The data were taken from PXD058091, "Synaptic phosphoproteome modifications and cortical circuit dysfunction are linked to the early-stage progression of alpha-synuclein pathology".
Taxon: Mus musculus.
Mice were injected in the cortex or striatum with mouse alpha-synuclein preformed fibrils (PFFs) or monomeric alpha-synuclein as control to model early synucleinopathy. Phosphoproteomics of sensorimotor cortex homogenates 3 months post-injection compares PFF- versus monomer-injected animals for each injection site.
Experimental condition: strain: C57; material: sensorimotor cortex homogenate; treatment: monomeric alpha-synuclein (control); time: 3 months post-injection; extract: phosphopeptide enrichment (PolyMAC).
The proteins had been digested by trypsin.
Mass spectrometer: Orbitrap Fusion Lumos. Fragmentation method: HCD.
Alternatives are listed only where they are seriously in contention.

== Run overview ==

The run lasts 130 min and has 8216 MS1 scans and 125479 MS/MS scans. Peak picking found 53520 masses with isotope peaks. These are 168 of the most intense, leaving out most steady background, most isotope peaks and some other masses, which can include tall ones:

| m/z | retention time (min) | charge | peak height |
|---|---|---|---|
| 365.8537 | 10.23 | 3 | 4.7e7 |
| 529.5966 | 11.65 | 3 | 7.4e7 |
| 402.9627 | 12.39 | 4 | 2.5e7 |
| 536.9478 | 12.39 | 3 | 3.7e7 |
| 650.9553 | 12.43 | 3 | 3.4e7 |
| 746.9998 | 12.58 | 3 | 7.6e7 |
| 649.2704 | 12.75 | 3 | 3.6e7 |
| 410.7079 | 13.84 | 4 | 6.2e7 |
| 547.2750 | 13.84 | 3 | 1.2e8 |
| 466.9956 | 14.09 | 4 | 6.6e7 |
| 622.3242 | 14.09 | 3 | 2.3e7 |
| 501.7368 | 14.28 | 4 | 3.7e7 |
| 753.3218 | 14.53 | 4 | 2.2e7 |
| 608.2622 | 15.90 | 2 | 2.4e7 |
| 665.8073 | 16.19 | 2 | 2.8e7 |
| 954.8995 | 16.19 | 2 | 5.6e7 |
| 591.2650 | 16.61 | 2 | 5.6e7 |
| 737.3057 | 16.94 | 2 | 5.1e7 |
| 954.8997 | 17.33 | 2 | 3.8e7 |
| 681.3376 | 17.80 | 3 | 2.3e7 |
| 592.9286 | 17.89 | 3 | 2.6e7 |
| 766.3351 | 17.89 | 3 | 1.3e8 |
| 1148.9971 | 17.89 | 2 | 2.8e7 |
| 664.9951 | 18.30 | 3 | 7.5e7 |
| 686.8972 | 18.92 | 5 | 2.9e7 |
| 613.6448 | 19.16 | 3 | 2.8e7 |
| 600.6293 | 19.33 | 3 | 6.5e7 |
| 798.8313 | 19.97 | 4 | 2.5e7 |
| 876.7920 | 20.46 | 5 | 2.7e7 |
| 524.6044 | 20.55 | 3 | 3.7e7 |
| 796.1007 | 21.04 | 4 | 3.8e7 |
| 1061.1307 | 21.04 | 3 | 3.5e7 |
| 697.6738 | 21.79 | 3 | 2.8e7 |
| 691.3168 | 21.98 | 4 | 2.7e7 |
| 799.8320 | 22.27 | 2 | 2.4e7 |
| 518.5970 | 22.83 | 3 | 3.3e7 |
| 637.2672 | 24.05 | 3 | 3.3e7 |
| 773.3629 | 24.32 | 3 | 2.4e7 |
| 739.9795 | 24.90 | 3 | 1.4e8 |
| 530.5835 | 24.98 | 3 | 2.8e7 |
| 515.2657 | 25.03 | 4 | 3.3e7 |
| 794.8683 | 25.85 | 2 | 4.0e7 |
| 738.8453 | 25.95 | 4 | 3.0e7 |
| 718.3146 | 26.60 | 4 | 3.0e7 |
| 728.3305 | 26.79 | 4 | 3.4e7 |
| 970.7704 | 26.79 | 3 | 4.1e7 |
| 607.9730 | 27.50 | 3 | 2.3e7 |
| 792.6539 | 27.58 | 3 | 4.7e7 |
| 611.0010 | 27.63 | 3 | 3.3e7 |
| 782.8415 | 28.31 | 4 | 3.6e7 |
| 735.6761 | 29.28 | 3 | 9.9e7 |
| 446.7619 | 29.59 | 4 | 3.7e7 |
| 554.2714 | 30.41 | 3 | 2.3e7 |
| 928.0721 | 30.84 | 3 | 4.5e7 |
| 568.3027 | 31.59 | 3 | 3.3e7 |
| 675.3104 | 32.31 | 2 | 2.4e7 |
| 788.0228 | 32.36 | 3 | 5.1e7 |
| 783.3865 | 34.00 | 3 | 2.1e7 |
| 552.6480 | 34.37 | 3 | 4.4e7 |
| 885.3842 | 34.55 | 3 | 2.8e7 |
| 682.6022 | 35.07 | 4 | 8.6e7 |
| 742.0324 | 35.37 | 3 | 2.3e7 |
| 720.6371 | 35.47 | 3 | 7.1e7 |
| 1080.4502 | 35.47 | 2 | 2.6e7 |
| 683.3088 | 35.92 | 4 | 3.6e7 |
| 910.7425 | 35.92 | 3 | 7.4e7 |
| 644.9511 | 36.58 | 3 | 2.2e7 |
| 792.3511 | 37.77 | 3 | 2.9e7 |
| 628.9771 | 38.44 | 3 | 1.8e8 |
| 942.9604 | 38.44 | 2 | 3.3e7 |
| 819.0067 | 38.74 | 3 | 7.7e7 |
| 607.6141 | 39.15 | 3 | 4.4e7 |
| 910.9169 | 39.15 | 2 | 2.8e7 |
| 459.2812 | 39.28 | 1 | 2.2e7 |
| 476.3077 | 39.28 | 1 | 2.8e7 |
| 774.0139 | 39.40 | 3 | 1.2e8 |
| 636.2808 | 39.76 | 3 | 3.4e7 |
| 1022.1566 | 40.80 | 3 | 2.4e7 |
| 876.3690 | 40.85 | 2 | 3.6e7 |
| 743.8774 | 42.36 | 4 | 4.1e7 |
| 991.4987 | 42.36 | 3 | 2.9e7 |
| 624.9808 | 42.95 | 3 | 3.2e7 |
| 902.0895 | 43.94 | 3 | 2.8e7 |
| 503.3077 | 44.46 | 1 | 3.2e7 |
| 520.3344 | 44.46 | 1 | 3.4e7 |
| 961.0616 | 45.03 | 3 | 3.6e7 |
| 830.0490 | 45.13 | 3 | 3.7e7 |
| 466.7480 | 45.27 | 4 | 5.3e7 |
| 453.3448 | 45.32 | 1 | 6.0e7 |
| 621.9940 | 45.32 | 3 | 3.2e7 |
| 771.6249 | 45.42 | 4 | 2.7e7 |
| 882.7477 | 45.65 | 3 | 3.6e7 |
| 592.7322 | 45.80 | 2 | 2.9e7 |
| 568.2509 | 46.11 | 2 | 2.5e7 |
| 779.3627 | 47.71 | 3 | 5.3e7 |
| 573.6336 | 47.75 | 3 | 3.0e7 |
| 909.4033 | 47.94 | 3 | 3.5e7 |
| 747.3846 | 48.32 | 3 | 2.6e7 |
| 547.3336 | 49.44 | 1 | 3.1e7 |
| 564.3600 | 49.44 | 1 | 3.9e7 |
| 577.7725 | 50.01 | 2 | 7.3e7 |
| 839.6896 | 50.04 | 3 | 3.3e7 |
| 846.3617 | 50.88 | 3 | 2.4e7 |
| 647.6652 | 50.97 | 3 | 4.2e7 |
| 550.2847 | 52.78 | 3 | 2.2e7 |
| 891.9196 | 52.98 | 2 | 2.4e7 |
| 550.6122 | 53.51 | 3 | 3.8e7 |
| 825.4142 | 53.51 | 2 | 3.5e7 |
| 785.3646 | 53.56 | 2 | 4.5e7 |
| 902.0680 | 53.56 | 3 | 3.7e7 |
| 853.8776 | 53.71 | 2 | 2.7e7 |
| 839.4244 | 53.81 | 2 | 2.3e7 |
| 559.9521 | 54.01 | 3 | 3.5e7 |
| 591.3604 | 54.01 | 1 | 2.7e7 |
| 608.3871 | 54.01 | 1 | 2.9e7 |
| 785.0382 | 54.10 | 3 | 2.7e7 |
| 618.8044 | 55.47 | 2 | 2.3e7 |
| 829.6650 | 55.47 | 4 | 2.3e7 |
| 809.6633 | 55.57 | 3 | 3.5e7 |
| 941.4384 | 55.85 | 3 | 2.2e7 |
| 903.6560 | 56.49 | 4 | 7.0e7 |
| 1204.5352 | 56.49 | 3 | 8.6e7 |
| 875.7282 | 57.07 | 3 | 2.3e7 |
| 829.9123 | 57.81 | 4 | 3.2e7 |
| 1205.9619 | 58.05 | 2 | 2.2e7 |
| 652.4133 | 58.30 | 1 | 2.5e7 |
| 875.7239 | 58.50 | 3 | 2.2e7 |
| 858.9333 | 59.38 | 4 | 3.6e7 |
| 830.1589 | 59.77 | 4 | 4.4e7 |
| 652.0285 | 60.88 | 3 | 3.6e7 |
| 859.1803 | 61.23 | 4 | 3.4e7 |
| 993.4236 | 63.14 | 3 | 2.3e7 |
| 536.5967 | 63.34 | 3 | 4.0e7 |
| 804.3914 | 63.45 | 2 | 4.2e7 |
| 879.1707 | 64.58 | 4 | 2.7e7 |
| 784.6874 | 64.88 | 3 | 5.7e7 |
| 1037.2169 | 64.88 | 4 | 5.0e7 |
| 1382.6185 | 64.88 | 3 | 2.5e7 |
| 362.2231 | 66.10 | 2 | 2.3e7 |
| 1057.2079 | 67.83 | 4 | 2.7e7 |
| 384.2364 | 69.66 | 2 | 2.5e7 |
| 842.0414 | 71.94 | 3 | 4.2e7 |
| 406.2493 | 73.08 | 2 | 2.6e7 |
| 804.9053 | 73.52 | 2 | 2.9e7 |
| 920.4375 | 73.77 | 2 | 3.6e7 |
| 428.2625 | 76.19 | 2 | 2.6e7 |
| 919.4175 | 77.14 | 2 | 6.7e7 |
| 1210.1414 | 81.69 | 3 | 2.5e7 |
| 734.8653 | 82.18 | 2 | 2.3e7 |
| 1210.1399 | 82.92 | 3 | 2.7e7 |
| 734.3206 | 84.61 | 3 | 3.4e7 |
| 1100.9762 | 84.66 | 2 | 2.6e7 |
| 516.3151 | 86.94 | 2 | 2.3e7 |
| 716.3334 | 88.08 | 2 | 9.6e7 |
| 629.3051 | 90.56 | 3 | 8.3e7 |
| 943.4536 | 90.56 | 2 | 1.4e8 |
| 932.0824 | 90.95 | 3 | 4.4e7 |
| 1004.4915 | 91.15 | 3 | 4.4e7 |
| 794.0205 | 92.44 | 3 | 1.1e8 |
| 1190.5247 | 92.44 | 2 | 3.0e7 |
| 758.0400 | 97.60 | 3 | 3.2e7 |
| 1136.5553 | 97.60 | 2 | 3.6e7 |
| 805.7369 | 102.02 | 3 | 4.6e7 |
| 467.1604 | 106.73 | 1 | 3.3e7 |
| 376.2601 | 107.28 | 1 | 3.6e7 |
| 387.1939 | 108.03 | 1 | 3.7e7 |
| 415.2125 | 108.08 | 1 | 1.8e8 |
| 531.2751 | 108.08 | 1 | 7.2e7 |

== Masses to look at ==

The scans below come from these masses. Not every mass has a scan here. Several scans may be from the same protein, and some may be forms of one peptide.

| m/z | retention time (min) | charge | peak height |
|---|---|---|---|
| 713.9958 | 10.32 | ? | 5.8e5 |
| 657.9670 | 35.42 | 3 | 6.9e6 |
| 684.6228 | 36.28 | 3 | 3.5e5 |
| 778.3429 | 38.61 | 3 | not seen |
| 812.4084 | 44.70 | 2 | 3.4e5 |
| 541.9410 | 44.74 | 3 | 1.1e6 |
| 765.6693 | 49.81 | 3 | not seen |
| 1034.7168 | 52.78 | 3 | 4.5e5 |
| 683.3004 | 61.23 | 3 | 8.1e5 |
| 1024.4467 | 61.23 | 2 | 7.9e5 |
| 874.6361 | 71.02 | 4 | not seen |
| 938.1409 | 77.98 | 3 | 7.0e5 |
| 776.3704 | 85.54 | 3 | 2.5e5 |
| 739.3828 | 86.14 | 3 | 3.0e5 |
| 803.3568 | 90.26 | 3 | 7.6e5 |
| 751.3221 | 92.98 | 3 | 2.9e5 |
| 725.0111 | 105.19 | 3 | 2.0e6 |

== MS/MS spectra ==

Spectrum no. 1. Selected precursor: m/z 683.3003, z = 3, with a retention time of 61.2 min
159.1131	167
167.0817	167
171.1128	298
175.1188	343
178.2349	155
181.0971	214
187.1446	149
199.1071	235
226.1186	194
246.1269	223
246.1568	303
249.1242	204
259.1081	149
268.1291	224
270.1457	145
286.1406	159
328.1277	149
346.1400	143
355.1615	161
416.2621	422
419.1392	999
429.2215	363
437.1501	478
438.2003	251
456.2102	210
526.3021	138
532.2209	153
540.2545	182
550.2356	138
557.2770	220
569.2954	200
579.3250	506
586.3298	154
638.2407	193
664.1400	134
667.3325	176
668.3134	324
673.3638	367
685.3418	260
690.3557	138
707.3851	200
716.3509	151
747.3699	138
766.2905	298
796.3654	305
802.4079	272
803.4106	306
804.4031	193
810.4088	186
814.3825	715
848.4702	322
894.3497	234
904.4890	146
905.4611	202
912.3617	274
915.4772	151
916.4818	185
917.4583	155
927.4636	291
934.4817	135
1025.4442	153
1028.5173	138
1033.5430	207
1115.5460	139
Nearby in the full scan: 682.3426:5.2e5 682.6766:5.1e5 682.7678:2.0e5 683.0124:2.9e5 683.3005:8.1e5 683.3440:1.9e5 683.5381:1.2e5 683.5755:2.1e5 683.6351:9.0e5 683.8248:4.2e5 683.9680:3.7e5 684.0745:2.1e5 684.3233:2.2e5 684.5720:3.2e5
Hits: {"EFC[Carbamidomethyl]IPTSSTIEQQNS[Phospho]AR": "almost certain, 99%"}
From: Mu-type opioid receptor (Oprm1, P42866)
Fragment ions: internal-PT-28 171.1128 | y1 175.1188 | internal-PT-18 181.0971 | internal-PT 199.1071 | y2 246.1568 | a2 249.1242 | b2-18 259.1081 | internal-PTS-18 268.1291 | internal-PTS 286.1406 | y5(2+) 328.1277 | b3-18 419.1392 | y4-98 429.2215 | b3 437.1501 | b4-18 532.2209 | b4 550.2356 | y5-98 557.2770 | y6-98 685.3418 | y6-17 766.2905 | y7-98 814.3825 | y7-18 894.3497 | y7 912.3617 | y8-98 927.4636 | y8 1025.4442 | y9-98 1028.5173 | y10-98 1115.5460

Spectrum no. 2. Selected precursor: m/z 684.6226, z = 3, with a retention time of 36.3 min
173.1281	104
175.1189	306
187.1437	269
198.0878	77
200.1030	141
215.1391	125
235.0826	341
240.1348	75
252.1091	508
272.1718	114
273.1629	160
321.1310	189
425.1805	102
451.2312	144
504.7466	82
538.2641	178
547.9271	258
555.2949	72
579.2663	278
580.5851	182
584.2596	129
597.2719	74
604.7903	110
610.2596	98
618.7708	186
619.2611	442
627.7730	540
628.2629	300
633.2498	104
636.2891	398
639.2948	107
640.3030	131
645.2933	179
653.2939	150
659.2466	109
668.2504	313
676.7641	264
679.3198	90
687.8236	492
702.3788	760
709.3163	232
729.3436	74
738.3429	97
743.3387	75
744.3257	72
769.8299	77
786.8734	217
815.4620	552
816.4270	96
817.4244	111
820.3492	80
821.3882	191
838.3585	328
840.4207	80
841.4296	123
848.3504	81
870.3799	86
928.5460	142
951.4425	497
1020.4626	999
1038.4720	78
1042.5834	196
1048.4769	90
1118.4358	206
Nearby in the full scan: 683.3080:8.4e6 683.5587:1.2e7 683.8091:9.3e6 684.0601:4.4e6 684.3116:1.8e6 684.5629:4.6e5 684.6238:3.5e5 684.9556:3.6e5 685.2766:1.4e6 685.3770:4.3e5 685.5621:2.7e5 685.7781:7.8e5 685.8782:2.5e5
Hits: {"TLS[Phospho]PTPS[Phospho]AEGYQDVRDR": "almost certain, 98%"}
From: Actin-binding LIM protein 1 (Ablim1, Q8K4G5)
Fragment ions: y1 175.1189 | a2 187.1437 | b2 215.1391 | y4(2+) 273.1629 | y8(2+) 504.7466 | y10(2+) 604.7903 | y11-98(2+) 639.2948 | y12-98(2+) 687.8236 | y13-98(2+) 738.3429 | y14-98(2+) 786.8734 | y15-98(2+) 870.3799
Likely also present: GAAQNIIPASTGAAK/2 at m/z 685.38, with b3 200.1030 | y8 702.3788 | y9 815.4620 | y10 928.5460 | y11 1042.5834

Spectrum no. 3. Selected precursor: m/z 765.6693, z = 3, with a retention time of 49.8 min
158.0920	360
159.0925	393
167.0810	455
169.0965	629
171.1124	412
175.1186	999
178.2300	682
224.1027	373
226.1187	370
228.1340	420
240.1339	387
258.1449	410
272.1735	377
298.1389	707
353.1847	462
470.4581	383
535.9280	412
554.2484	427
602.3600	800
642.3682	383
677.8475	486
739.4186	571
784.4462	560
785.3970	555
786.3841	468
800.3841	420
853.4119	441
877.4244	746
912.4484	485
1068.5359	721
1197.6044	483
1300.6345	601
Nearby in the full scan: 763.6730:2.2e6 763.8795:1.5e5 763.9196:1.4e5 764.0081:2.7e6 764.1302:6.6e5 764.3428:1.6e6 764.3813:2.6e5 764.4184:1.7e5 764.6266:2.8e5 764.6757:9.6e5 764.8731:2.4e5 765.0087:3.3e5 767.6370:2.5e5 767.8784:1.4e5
Hits: {"[Gln->pyro-Glu]-QSVM[Oxidation]NS[Phospho]PTATMNNTHSNILR": "highly likely, 85%"}
From: Glutamate receptor ionotropic, NMDA 2B (Grin2b, Q01097)
Fragment ions: y1-17 158.0920 | y1 175.1186 | b3 298.1389 | y5 602.3600 | y6 739.4186 | y14(2+) 785.3970 | y11 1300.6345

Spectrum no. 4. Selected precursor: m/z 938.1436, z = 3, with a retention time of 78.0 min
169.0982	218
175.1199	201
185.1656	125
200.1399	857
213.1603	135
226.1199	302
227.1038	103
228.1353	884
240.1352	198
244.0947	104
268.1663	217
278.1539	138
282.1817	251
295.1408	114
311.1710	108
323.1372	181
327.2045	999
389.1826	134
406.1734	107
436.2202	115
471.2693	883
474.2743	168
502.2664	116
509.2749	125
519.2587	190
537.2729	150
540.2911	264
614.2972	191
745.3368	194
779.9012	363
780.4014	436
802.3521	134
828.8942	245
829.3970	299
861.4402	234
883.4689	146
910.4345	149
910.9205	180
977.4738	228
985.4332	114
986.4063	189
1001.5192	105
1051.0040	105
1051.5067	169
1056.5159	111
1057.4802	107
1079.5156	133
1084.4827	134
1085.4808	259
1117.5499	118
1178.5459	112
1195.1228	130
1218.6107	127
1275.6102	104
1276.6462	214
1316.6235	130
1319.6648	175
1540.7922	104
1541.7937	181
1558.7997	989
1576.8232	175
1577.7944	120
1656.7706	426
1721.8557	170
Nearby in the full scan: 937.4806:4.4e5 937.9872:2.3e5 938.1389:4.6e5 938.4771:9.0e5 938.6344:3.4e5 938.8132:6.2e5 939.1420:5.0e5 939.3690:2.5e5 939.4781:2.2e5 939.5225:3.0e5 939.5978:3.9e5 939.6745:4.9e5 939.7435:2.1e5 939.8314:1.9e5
Hits: {"NLVLTNGPALYPAATTSFSQKS[Phospho]PQAR": "highly likely, 90%"}
From: Protein FAM163B (Fam163b, Q8BUM6)
Fragment ions: internal-PA 169.0982 | y1 175.1199 | internal-LV-28 185.1656 | a2 200.1399 | internal-LV 213.1603 | internal-PQ 226.1199 | b2 228.1353 | internal-PAA 240.1352 | internal-PAL 282.1817 | b3 327.2045 | y4 471.2693 | y5-98 540.2911 | y15-98(2+) 779.9012 | y15-98(2+) iso1 780.4014 | y15(2+) 828.8942 | y15(2+) iso1 829.3970 | y16-98(2+) 861.4402 | y8-98 883.4689 | y16(2+) 910.4345 | y19(2+) 1051.0040 | y19(2+) iso1 1051.5067 | y20(2+) 1079.5156 | y22-17(2+) 1178.5459 | y11-98 1218.6107 | b24-17(2+) 1275.6102 | y11 1316.6235 | b25(2+) 1319.6648 | y15-98 1558.7997 | y15 1656.7706 | y16-98 1721.8557

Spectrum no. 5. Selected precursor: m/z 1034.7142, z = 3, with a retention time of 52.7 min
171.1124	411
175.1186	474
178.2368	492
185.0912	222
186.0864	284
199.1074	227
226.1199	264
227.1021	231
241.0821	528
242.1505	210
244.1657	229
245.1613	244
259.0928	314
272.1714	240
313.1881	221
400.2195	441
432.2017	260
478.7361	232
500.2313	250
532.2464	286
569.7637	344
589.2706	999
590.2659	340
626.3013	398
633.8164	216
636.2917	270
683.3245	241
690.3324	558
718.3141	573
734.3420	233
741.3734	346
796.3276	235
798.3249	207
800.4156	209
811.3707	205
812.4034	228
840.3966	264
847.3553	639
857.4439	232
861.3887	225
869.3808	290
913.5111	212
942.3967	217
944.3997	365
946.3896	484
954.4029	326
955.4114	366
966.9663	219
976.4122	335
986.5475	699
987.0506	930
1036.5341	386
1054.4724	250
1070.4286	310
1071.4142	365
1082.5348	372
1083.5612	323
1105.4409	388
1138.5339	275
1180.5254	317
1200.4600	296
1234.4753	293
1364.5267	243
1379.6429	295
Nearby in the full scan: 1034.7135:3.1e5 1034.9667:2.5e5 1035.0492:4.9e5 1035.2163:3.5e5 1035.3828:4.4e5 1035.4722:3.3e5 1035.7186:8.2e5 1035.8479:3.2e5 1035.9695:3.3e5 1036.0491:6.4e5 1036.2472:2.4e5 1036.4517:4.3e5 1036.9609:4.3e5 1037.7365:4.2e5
Hits: {"DGDRVC[Carbamidomethyl]GPSS[Phospho]SFGEEDEEDSAC[Carbamidomethyl]GFC[Carbamidomethyl]PR": "about even, 40%", "DGDRVC[Carbamidomethyl]GPSSS[Phospho]FGEEDEEDSAC[Carbamidomethyl]GFC[Carbamidomethyl]PR": "less likely, 30%", "DGDRVC[Carbamidomethyl]GPS[Phospho]SSFGEEDEEDSAC[Carbamidomethyl]GFC[Carbamidomethyl]PR": "less likely, 10%"}
From: DDHD domain containing 1 (Ddhd1, F8WIJ5)
Fragment ions for the leading candidate: y1 175.1186 | y2 272.1714 | y3 432.2017 | y5 636.2917 | y6 796.3276

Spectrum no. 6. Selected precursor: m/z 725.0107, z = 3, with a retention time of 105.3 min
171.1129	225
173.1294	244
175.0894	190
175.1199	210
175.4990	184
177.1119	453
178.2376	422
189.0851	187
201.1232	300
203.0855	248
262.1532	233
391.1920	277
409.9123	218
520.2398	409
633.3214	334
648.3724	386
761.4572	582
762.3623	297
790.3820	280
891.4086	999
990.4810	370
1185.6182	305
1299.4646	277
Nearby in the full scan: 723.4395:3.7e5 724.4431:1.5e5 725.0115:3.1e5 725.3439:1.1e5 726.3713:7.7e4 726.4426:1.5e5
Hits: {"AMSIAS[Phospho]ILTNTVEELEESR": "about even, 40%", "AMS[Phospho]IASILTNTVEELEESR": "less likely, 35%", "AMSIASILT[Phospho]NTVEELEESR": "less likely, 20%"}
From: Sodium channel protein type 1 subunit alpha (Scn1a, A2APX8)
Fragment ions for the leading candidate: internal-SI-28 173.1294 | a2 175.0894 | y1 175.1199 | internal-SI 201.1232 | b2 203.0855 | y2 262.1532 | y3 391.1920 | y4 520.2398 | y5 633.3214 | y6 762.3623 | y7 891.4086 | y8 990.4810

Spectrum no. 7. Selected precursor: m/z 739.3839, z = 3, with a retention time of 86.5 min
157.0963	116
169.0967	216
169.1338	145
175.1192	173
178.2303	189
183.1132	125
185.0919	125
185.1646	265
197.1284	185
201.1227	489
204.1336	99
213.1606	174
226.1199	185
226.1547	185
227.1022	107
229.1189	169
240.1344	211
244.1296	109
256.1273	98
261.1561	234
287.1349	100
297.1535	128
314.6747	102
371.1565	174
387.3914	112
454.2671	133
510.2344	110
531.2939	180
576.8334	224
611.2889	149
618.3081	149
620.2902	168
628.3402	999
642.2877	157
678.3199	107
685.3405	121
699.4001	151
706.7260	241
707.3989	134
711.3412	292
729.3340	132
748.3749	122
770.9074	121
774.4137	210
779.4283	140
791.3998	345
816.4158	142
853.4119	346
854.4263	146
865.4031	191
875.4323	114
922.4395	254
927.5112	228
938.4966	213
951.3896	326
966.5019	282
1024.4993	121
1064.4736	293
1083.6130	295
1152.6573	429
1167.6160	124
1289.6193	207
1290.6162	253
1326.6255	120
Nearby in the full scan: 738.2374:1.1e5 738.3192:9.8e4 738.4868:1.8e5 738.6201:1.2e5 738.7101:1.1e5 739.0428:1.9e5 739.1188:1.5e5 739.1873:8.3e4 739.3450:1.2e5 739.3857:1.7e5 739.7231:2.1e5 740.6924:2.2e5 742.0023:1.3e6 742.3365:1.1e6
Hits: {"RGSS[Phospho]PGSLEIPKDLPDILNK": "about even, 50%", "RGSSPGS[Phospho]LEIPKDLPDILNK": "less likely, 25%", "RGS[Phospho]SPGSLEIPKDLPDILNK": "less likely, 15%"}
From: Garnl1 protein (Ralgapa1, B7ZNA3)
Fragment ions for the leading candidate: y2-17 244.1296 | y2 261.1561 | internal-IPKD 454.2671 | y10(2+) 576.8334 | b7-98 611.2889 | y6 699.4001 | precursor-98(3+) 706.7260 | b16-98(2+) 816.4158 | b9-98 853.4119 | b16(2+) 865.4031 | y8 927.5112 | b9 951.3896 | b10-98 966.5019 | b10 1064.4736 | y10 1152.6573 | b12 1289.6193 | b12 iso1 1290.6162

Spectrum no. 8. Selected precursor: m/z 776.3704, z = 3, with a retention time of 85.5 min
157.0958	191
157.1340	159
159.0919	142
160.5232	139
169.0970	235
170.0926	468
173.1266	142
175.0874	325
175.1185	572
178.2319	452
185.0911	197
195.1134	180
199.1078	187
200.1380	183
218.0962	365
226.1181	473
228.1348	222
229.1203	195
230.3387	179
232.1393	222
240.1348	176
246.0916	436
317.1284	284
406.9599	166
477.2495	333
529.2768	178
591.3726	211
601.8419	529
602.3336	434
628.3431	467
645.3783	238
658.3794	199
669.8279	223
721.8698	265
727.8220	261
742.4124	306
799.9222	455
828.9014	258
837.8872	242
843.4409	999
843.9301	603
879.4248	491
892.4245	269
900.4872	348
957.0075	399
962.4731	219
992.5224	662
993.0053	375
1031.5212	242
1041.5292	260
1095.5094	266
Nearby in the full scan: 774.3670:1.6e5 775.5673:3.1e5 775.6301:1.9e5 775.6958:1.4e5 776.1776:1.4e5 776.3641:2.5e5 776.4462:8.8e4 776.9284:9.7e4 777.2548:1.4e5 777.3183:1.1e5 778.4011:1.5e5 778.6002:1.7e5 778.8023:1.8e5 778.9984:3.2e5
Hits: {"NMANLSGVNGS[Phospho]PQSALDFIRR": "highly likely, 90%"}
From: Glutamate receptor ionotropic, NMDA 2B (Grin2b, Q01097)
Fragment ions: y1 175.1185 | a2 218.0962 | b2 246.0916 | b3 317.1284 | y4 591.3726 | y10(2+) 601.8419 | y13-98(2+) 721.8698 | y15-98(2+) 799.9222 | y16-98(2+) 843.4409 | y16(2+) 892.4245 | y18-98(2+) 957.0075 | y19-98(2+) 992.5224 | y19(2+) 1041.5292

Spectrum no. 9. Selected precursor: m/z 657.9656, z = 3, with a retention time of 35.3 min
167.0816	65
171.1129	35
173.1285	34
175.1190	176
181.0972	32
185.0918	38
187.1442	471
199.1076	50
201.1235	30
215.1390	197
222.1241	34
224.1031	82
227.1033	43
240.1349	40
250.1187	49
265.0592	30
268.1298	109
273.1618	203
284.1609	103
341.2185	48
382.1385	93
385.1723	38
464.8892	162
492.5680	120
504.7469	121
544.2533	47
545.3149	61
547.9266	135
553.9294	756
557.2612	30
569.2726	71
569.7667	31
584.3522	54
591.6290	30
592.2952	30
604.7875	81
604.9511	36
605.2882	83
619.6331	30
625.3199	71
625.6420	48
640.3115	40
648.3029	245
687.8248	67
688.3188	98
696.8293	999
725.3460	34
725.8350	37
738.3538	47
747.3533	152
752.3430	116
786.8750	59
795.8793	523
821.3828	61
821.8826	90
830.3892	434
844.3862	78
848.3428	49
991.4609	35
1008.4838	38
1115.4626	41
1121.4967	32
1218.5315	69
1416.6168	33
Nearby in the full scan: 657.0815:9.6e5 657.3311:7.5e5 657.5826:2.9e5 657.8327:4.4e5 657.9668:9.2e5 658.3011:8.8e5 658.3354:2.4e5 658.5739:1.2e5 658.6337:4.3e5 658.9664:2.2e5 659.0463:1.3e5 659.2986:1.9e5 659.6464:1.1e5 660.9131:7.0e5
Compared with scan 2, this peptide measures about 79.97 Da lighter. Shared peaks include that scan's b2, y1, y4(2+), y8(2+) and y10(2+).
Hits: {"TLS[Phospho]PTPSAEGYQDVRDR": "almost certain, 99%"}
From: Actin-binding LIM protein 1 (Ablim1, Q8K4G5)
Fragment ions: internal-PS-18 167.0816 | internal-PT-28 171.1129 | y1 175.1190 | internal-PT-18 181.0972 | internal-PS 185.0918 | a2 187.1442 | internal-PT 199.1076 | b2 215.1390 | internal-S[Phospho]P 265.0592 | y4(2+) 273.1618 | b3-98 284.1609 | b3 382.1385 | internal-PSAE 385.1723 | y8(2+) 504.7469 | y4 545.3149 | y9(2+) 569.2726 | y10(2+) 604.7875 | y10(2+) iso1 605.2882 | y11(2+) 648.3029 | y12-18(2+) 687.8248 | y12-17(2+) 688.3188 | y12(2+) 696.8293 | y13-18(2+) 738.3538 | y13(2+) 747.3533 | y14-18(2+) 786.8750 | y14(2+) 795.8793 | y15-98(2+) 830.3892 | y8-17 991.4609 | y8 1008.4838

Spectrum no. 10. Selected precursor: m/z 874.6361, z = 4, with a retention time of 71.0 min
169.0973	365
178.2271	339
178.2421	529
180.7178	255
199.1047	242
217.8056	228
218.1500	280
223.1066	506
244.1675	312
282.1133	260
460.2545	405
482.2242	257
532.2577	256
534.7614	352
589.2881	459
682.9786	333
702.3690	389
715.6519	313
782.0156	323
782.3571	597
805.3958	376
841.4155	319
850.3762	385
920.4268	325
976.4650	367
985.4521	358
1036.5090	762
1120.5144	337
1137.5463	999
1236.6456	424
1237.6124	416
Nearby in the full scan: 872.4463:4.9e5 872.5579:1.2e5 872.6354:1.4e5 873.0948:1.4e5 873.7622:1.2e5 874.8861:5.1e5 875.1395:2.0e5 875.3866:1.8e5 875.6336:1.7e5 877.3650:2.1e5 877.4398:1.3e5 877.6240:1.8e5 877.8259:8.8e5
Hits: {"YS[Phospho]GHDDLIRSDVS[Phospho]DISTHTVTYGNIEGNAAK": "less likely, 10%", "YS[Phospho]GHDDLIRSDVSDIS[Phospho]THTVTYGNIEGNAAK": "less likely, 5%", "YS[Phospho]GHDDLIRS[Phospho]DVSDISTHTVTYGNIEGNAAK": "less likely, 5%", "YSGHDDLIRS[Phospho]DVSDIS[Phospho]THTVTYGNIEGNAAK": "less likely, 5%"}
From: Glutamate receptor ionotropic, NMDA 2B (Grin2b, Q01097), if the peptide is right
Fragment ions for the leading candidate: y2 218.1500 | y5 460.2545 | y6 589.2881 | y7 702.3690 | y10 1036.5090 | y11-17 1120.5144 | y11 1137.5463 | y12 1236.6456

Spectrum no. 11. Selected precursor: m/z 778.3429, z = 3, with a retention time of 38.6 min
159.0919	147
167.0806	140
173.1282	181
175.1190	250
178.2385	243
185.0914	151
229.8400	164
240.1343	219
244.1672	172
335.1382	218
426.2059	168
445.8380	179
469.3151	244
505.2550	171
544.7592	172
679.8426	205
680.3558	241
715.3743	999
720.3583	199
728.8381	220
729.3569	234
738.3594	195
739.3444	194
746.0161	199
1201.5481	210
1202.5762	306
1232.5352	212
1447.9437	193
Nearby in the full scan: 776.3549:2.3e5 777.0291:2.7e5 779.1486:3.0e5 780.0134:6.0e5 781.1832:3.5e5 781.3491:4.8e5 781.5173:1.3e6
Hits: none found

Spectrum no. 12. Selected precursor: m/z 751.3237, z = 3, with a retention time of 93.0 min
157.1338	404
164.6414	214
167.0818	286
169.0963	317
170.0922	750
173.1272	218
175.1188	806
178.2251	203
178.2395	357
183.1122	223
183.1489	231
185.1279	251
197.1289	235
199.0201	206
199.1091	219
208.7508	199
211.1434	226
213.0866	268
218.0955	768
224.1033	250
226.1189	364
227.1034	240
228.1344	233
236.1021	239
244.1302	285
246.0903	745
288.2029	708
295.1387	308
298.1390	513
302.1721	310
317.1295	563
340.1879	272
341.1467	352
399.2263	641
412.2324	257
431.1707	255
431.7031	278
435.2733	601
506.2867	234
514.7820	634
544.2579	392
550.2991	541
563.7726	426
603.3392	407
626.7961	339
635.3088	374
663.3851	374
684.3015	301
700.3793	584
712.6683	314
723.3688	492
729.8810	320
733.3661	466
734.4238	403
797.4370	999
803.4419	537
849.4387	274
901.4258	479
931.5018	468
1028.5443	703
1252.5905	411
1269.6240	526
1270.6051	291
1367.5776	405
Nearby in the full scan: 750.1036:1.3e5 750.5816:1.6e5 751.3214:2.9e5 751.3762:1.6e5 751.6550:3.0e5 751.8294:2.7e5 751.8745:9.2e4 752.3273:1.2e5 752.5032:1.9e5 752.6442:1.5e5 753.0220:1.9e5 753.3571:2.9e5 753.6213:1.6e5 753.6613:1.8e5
Hits: {"NMANLSGVNGS[Phospho]PQS[Phospho]ALDFIR at M+1": "more likely than not, 75%", "NMANLS[Phospho]GVN[Deamidated]GSPQS[Phospho]ALDFIR": "less likely, 20%"}
From: Glutamate receptor ionotropic, NMDA 2B (Grin2b, Q01097)
Fragment ions for the leading candidate: y1 175.1188 | a2 218.0955 | internal-SGV-18 226.1189 | internal-SGV 244.1302 | b2 246.0903 | y2 288.2029 | b3 317.1295 | b4 431.1707 | y3 435.2733 | y9-98(2+) 514.7820 | b5 544.2579 | y4 550.2991 | y9(2+) 563.7726 | y11-98(2+) 626.7961 | y5 663.3851 | y6 734.4238 | y7-98 803.4419 | b9 901.4258 | y8-98 931.5018 | y9-98 1028.5443 | b13-98 1252.5905

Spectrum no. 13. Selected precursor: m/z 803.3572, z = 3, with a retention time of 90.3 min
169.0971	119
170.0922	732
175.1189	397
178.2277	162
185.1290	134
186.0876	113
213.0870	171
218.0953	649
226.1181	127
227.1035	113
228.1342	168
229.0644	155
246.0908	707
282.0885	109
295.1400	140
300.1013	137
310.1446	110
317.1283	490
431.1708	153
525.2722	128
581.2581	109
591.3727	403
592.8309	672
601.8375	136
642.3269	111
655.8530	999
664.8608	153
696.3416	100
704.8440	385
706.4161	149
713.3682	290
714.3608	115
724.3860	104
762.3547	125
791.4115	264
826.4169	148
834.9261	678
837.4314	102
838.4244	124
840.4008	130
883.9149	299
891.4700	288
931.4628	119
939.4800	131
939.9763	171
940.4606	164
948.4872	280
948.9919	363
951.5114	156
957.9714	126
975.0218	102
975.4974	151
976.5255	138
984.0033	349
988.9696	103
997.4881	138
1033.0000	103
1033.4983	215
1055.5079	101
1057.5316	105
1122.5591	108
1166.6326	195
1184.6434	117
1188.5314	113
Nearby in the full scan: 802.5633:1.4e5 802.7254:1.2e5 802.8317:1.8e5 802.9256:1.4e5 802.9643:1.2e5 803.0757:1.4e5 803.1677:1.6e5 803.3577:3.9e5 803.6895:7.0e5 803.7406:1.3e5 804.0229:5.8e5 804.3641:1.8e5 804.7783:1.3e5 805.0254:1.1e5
Against scan 8, the neutral mass is about 80.96 Da heavier. Shared peaks include that scan's b2, b3, y1 and y4.
Hits: {"NMANLS[Phospho]GVN[Deamidated]GSPQS[Phospho]ALDFIRR": "highly likely, 90%"}
From: Glutamate receptor ionotropic, NMDA 2B (Grin2b, Q01097)
Fragment ions: y1 175.1189 | a2 218.0953 | b2-17 229.0644 | b2 246.0908 | b3-17 300.1013 | b3 317.1283 | b4 431.1708 | y4 591.3727 | y10-98(2+) 592.8309 | y12-98(2+) 664.8608 | y12-18(2+) 704.8440 | y13-18(2+) 762.3547 | y15-18(2+) 840.4008 | y16-98(2+) 883.9149 | y17-98(2+) 940.4606 | y18-98(2+) 997.4881 | y19-98(2+) 1033.0000 | y19-98(2+) iso1 1033.4983 | y10-98 1184.6434

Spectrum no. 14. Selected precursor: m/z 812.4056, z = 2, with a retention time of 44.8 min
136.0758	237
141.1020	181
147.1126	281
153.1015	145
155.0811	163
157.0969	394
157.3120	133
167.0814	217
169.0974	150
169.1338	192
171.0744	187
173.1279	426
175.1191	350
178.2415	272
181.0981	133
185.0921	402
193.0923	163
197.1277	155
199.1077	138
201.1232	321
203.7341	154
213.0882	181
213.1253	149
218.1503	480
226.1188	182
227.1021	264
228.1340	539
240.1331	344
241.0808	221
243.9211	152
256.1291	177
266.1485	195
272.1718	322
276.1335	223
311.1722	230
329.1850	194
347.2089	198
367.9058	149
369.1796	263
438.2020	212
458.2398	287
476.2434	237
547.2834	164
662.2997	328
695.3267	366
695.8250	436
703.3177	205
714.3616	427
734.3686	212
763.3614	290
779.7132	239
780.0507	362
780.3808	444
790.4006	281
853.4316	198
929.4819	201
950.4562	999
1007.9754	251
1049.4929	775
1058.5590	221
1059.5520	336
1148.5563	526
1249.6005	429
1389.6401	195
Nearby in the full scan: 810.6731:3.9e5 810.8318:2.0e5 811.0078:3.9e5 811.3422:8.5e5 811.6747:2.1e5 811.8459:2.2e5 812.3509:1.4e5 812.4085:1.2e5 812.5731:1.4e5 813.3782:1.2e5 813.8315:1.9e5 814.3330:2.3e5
Hits: {"VGAFTVVC[Carbamidomethyl]KDAEEAK": "almost certain, 99%"}
From: Aspartate aminotransferase, mitochondrial (Got2, P05202)
Fragment ions: y1 147.1126 | b2 157.0969 | y2-17 201.1232 | y2 218.1503 | b3 228.1340 | internal-GAF 276.1335 | y3-18 329.1850 | b5-18 458.2398 | b5 476.2434 | y6 662.2997 | b13-17(2+) 695.3267 | b13-17(2+) iso1 695.8250 | y13(2+) 734.3686 | y7 790.4006 | y9 1049.4929 | b11 1148.5563 | y11 1249.6005 | b13-17 1389.6401

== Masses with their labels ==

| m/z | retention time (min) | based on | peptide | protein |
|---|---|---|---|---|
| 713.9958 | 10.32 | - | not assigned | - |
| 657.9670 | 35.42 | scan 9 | TLS[Phospho]PTPSAEGYQDVRDR | Ablim1 |
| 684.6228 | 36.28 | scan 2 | TLS[Phospho]PTPS[Phospho]AEGYQDVRDR | Ablim1 |
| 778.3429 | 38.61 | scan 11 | not assigned | - |
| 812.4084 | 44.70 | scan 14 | VGAFTVVC[Carbamidomethyl]KDAEEAK | Got2 |
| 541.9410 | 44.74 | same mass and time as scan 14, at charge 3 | VGAFTVVC[Carbamidomethyl]KDAEEAK | Got2 |
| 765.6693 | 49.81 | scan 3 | [Gln->pyro-Glu]-QSVM[Oxidation]NS[Phospho]PTATMNNTHSNILR | Grin2b |
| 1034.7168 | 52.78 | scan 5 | DGDRVC[Carbamidomethyl]GPSS[Phospho]SFGEEDEEDSAC[Carbamidomethyl]GFC[Carbamidomethyl]PR (site uncertain) | Ddhd1 |
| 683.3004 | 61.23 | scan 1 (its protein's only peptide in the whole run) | EFC[Carbamidomethyl]IPTSSTIEQQNS[Phospho]AR | Oprm1 (rests on one peptide) |
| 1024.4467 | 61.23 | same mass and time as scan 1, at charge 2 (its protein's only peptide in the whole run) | EFC[Carbamidomethyl]IPTSSTIEQQNS[Phospho]AR | Oprm1 (rests on one peptide) |
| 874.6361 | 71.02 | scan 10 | YS[Phospho]GHDDLIRSDVS[Phospho]DISTHTVTYGNIEGNAAK (only a guess) | Grin2b, if the peptide is right |
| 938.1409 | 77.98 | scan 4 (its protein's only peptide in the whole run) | NLVLTNGPALYPAATTSFSQKS[Phospho]PQAR | Fam163b (rests on one peptide) |
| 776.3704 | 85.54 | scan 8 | NMANLSGVNGS[Phospho]PQSALDFIRR | Grin2b |
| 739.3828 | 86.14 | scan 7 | RGSS[Phospho]PGSLEIPKDLPDILNK (site uncertain) | Ralgapa1 |
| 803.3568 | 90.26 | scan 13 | NMANLS[Phospho]GVN[Deamidated]GSPQS[Phospho]ALDFIRR | Grin2b |
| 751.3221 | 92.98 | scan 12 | NMANLSGVNGS[Phospho]PQS[Phospho]ALDFIR at M+1 (modification uncertain) | Grin2b |
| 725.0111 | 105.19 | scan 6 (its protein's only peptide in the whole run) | AMSIAS[Phospho]ILTNTVEELEESR (site uncertain) | Scn1a (rests on one peptide) |

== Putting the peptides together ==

- Scans 3, 8, 12 and 13: 3 peptides of Glutamate receptor ionotropic, NMDA 2B (Grin2b, Q01097). These scans cover residues 881-900 and 907-927 of its 1482 residues. Scan 10 may belong here too.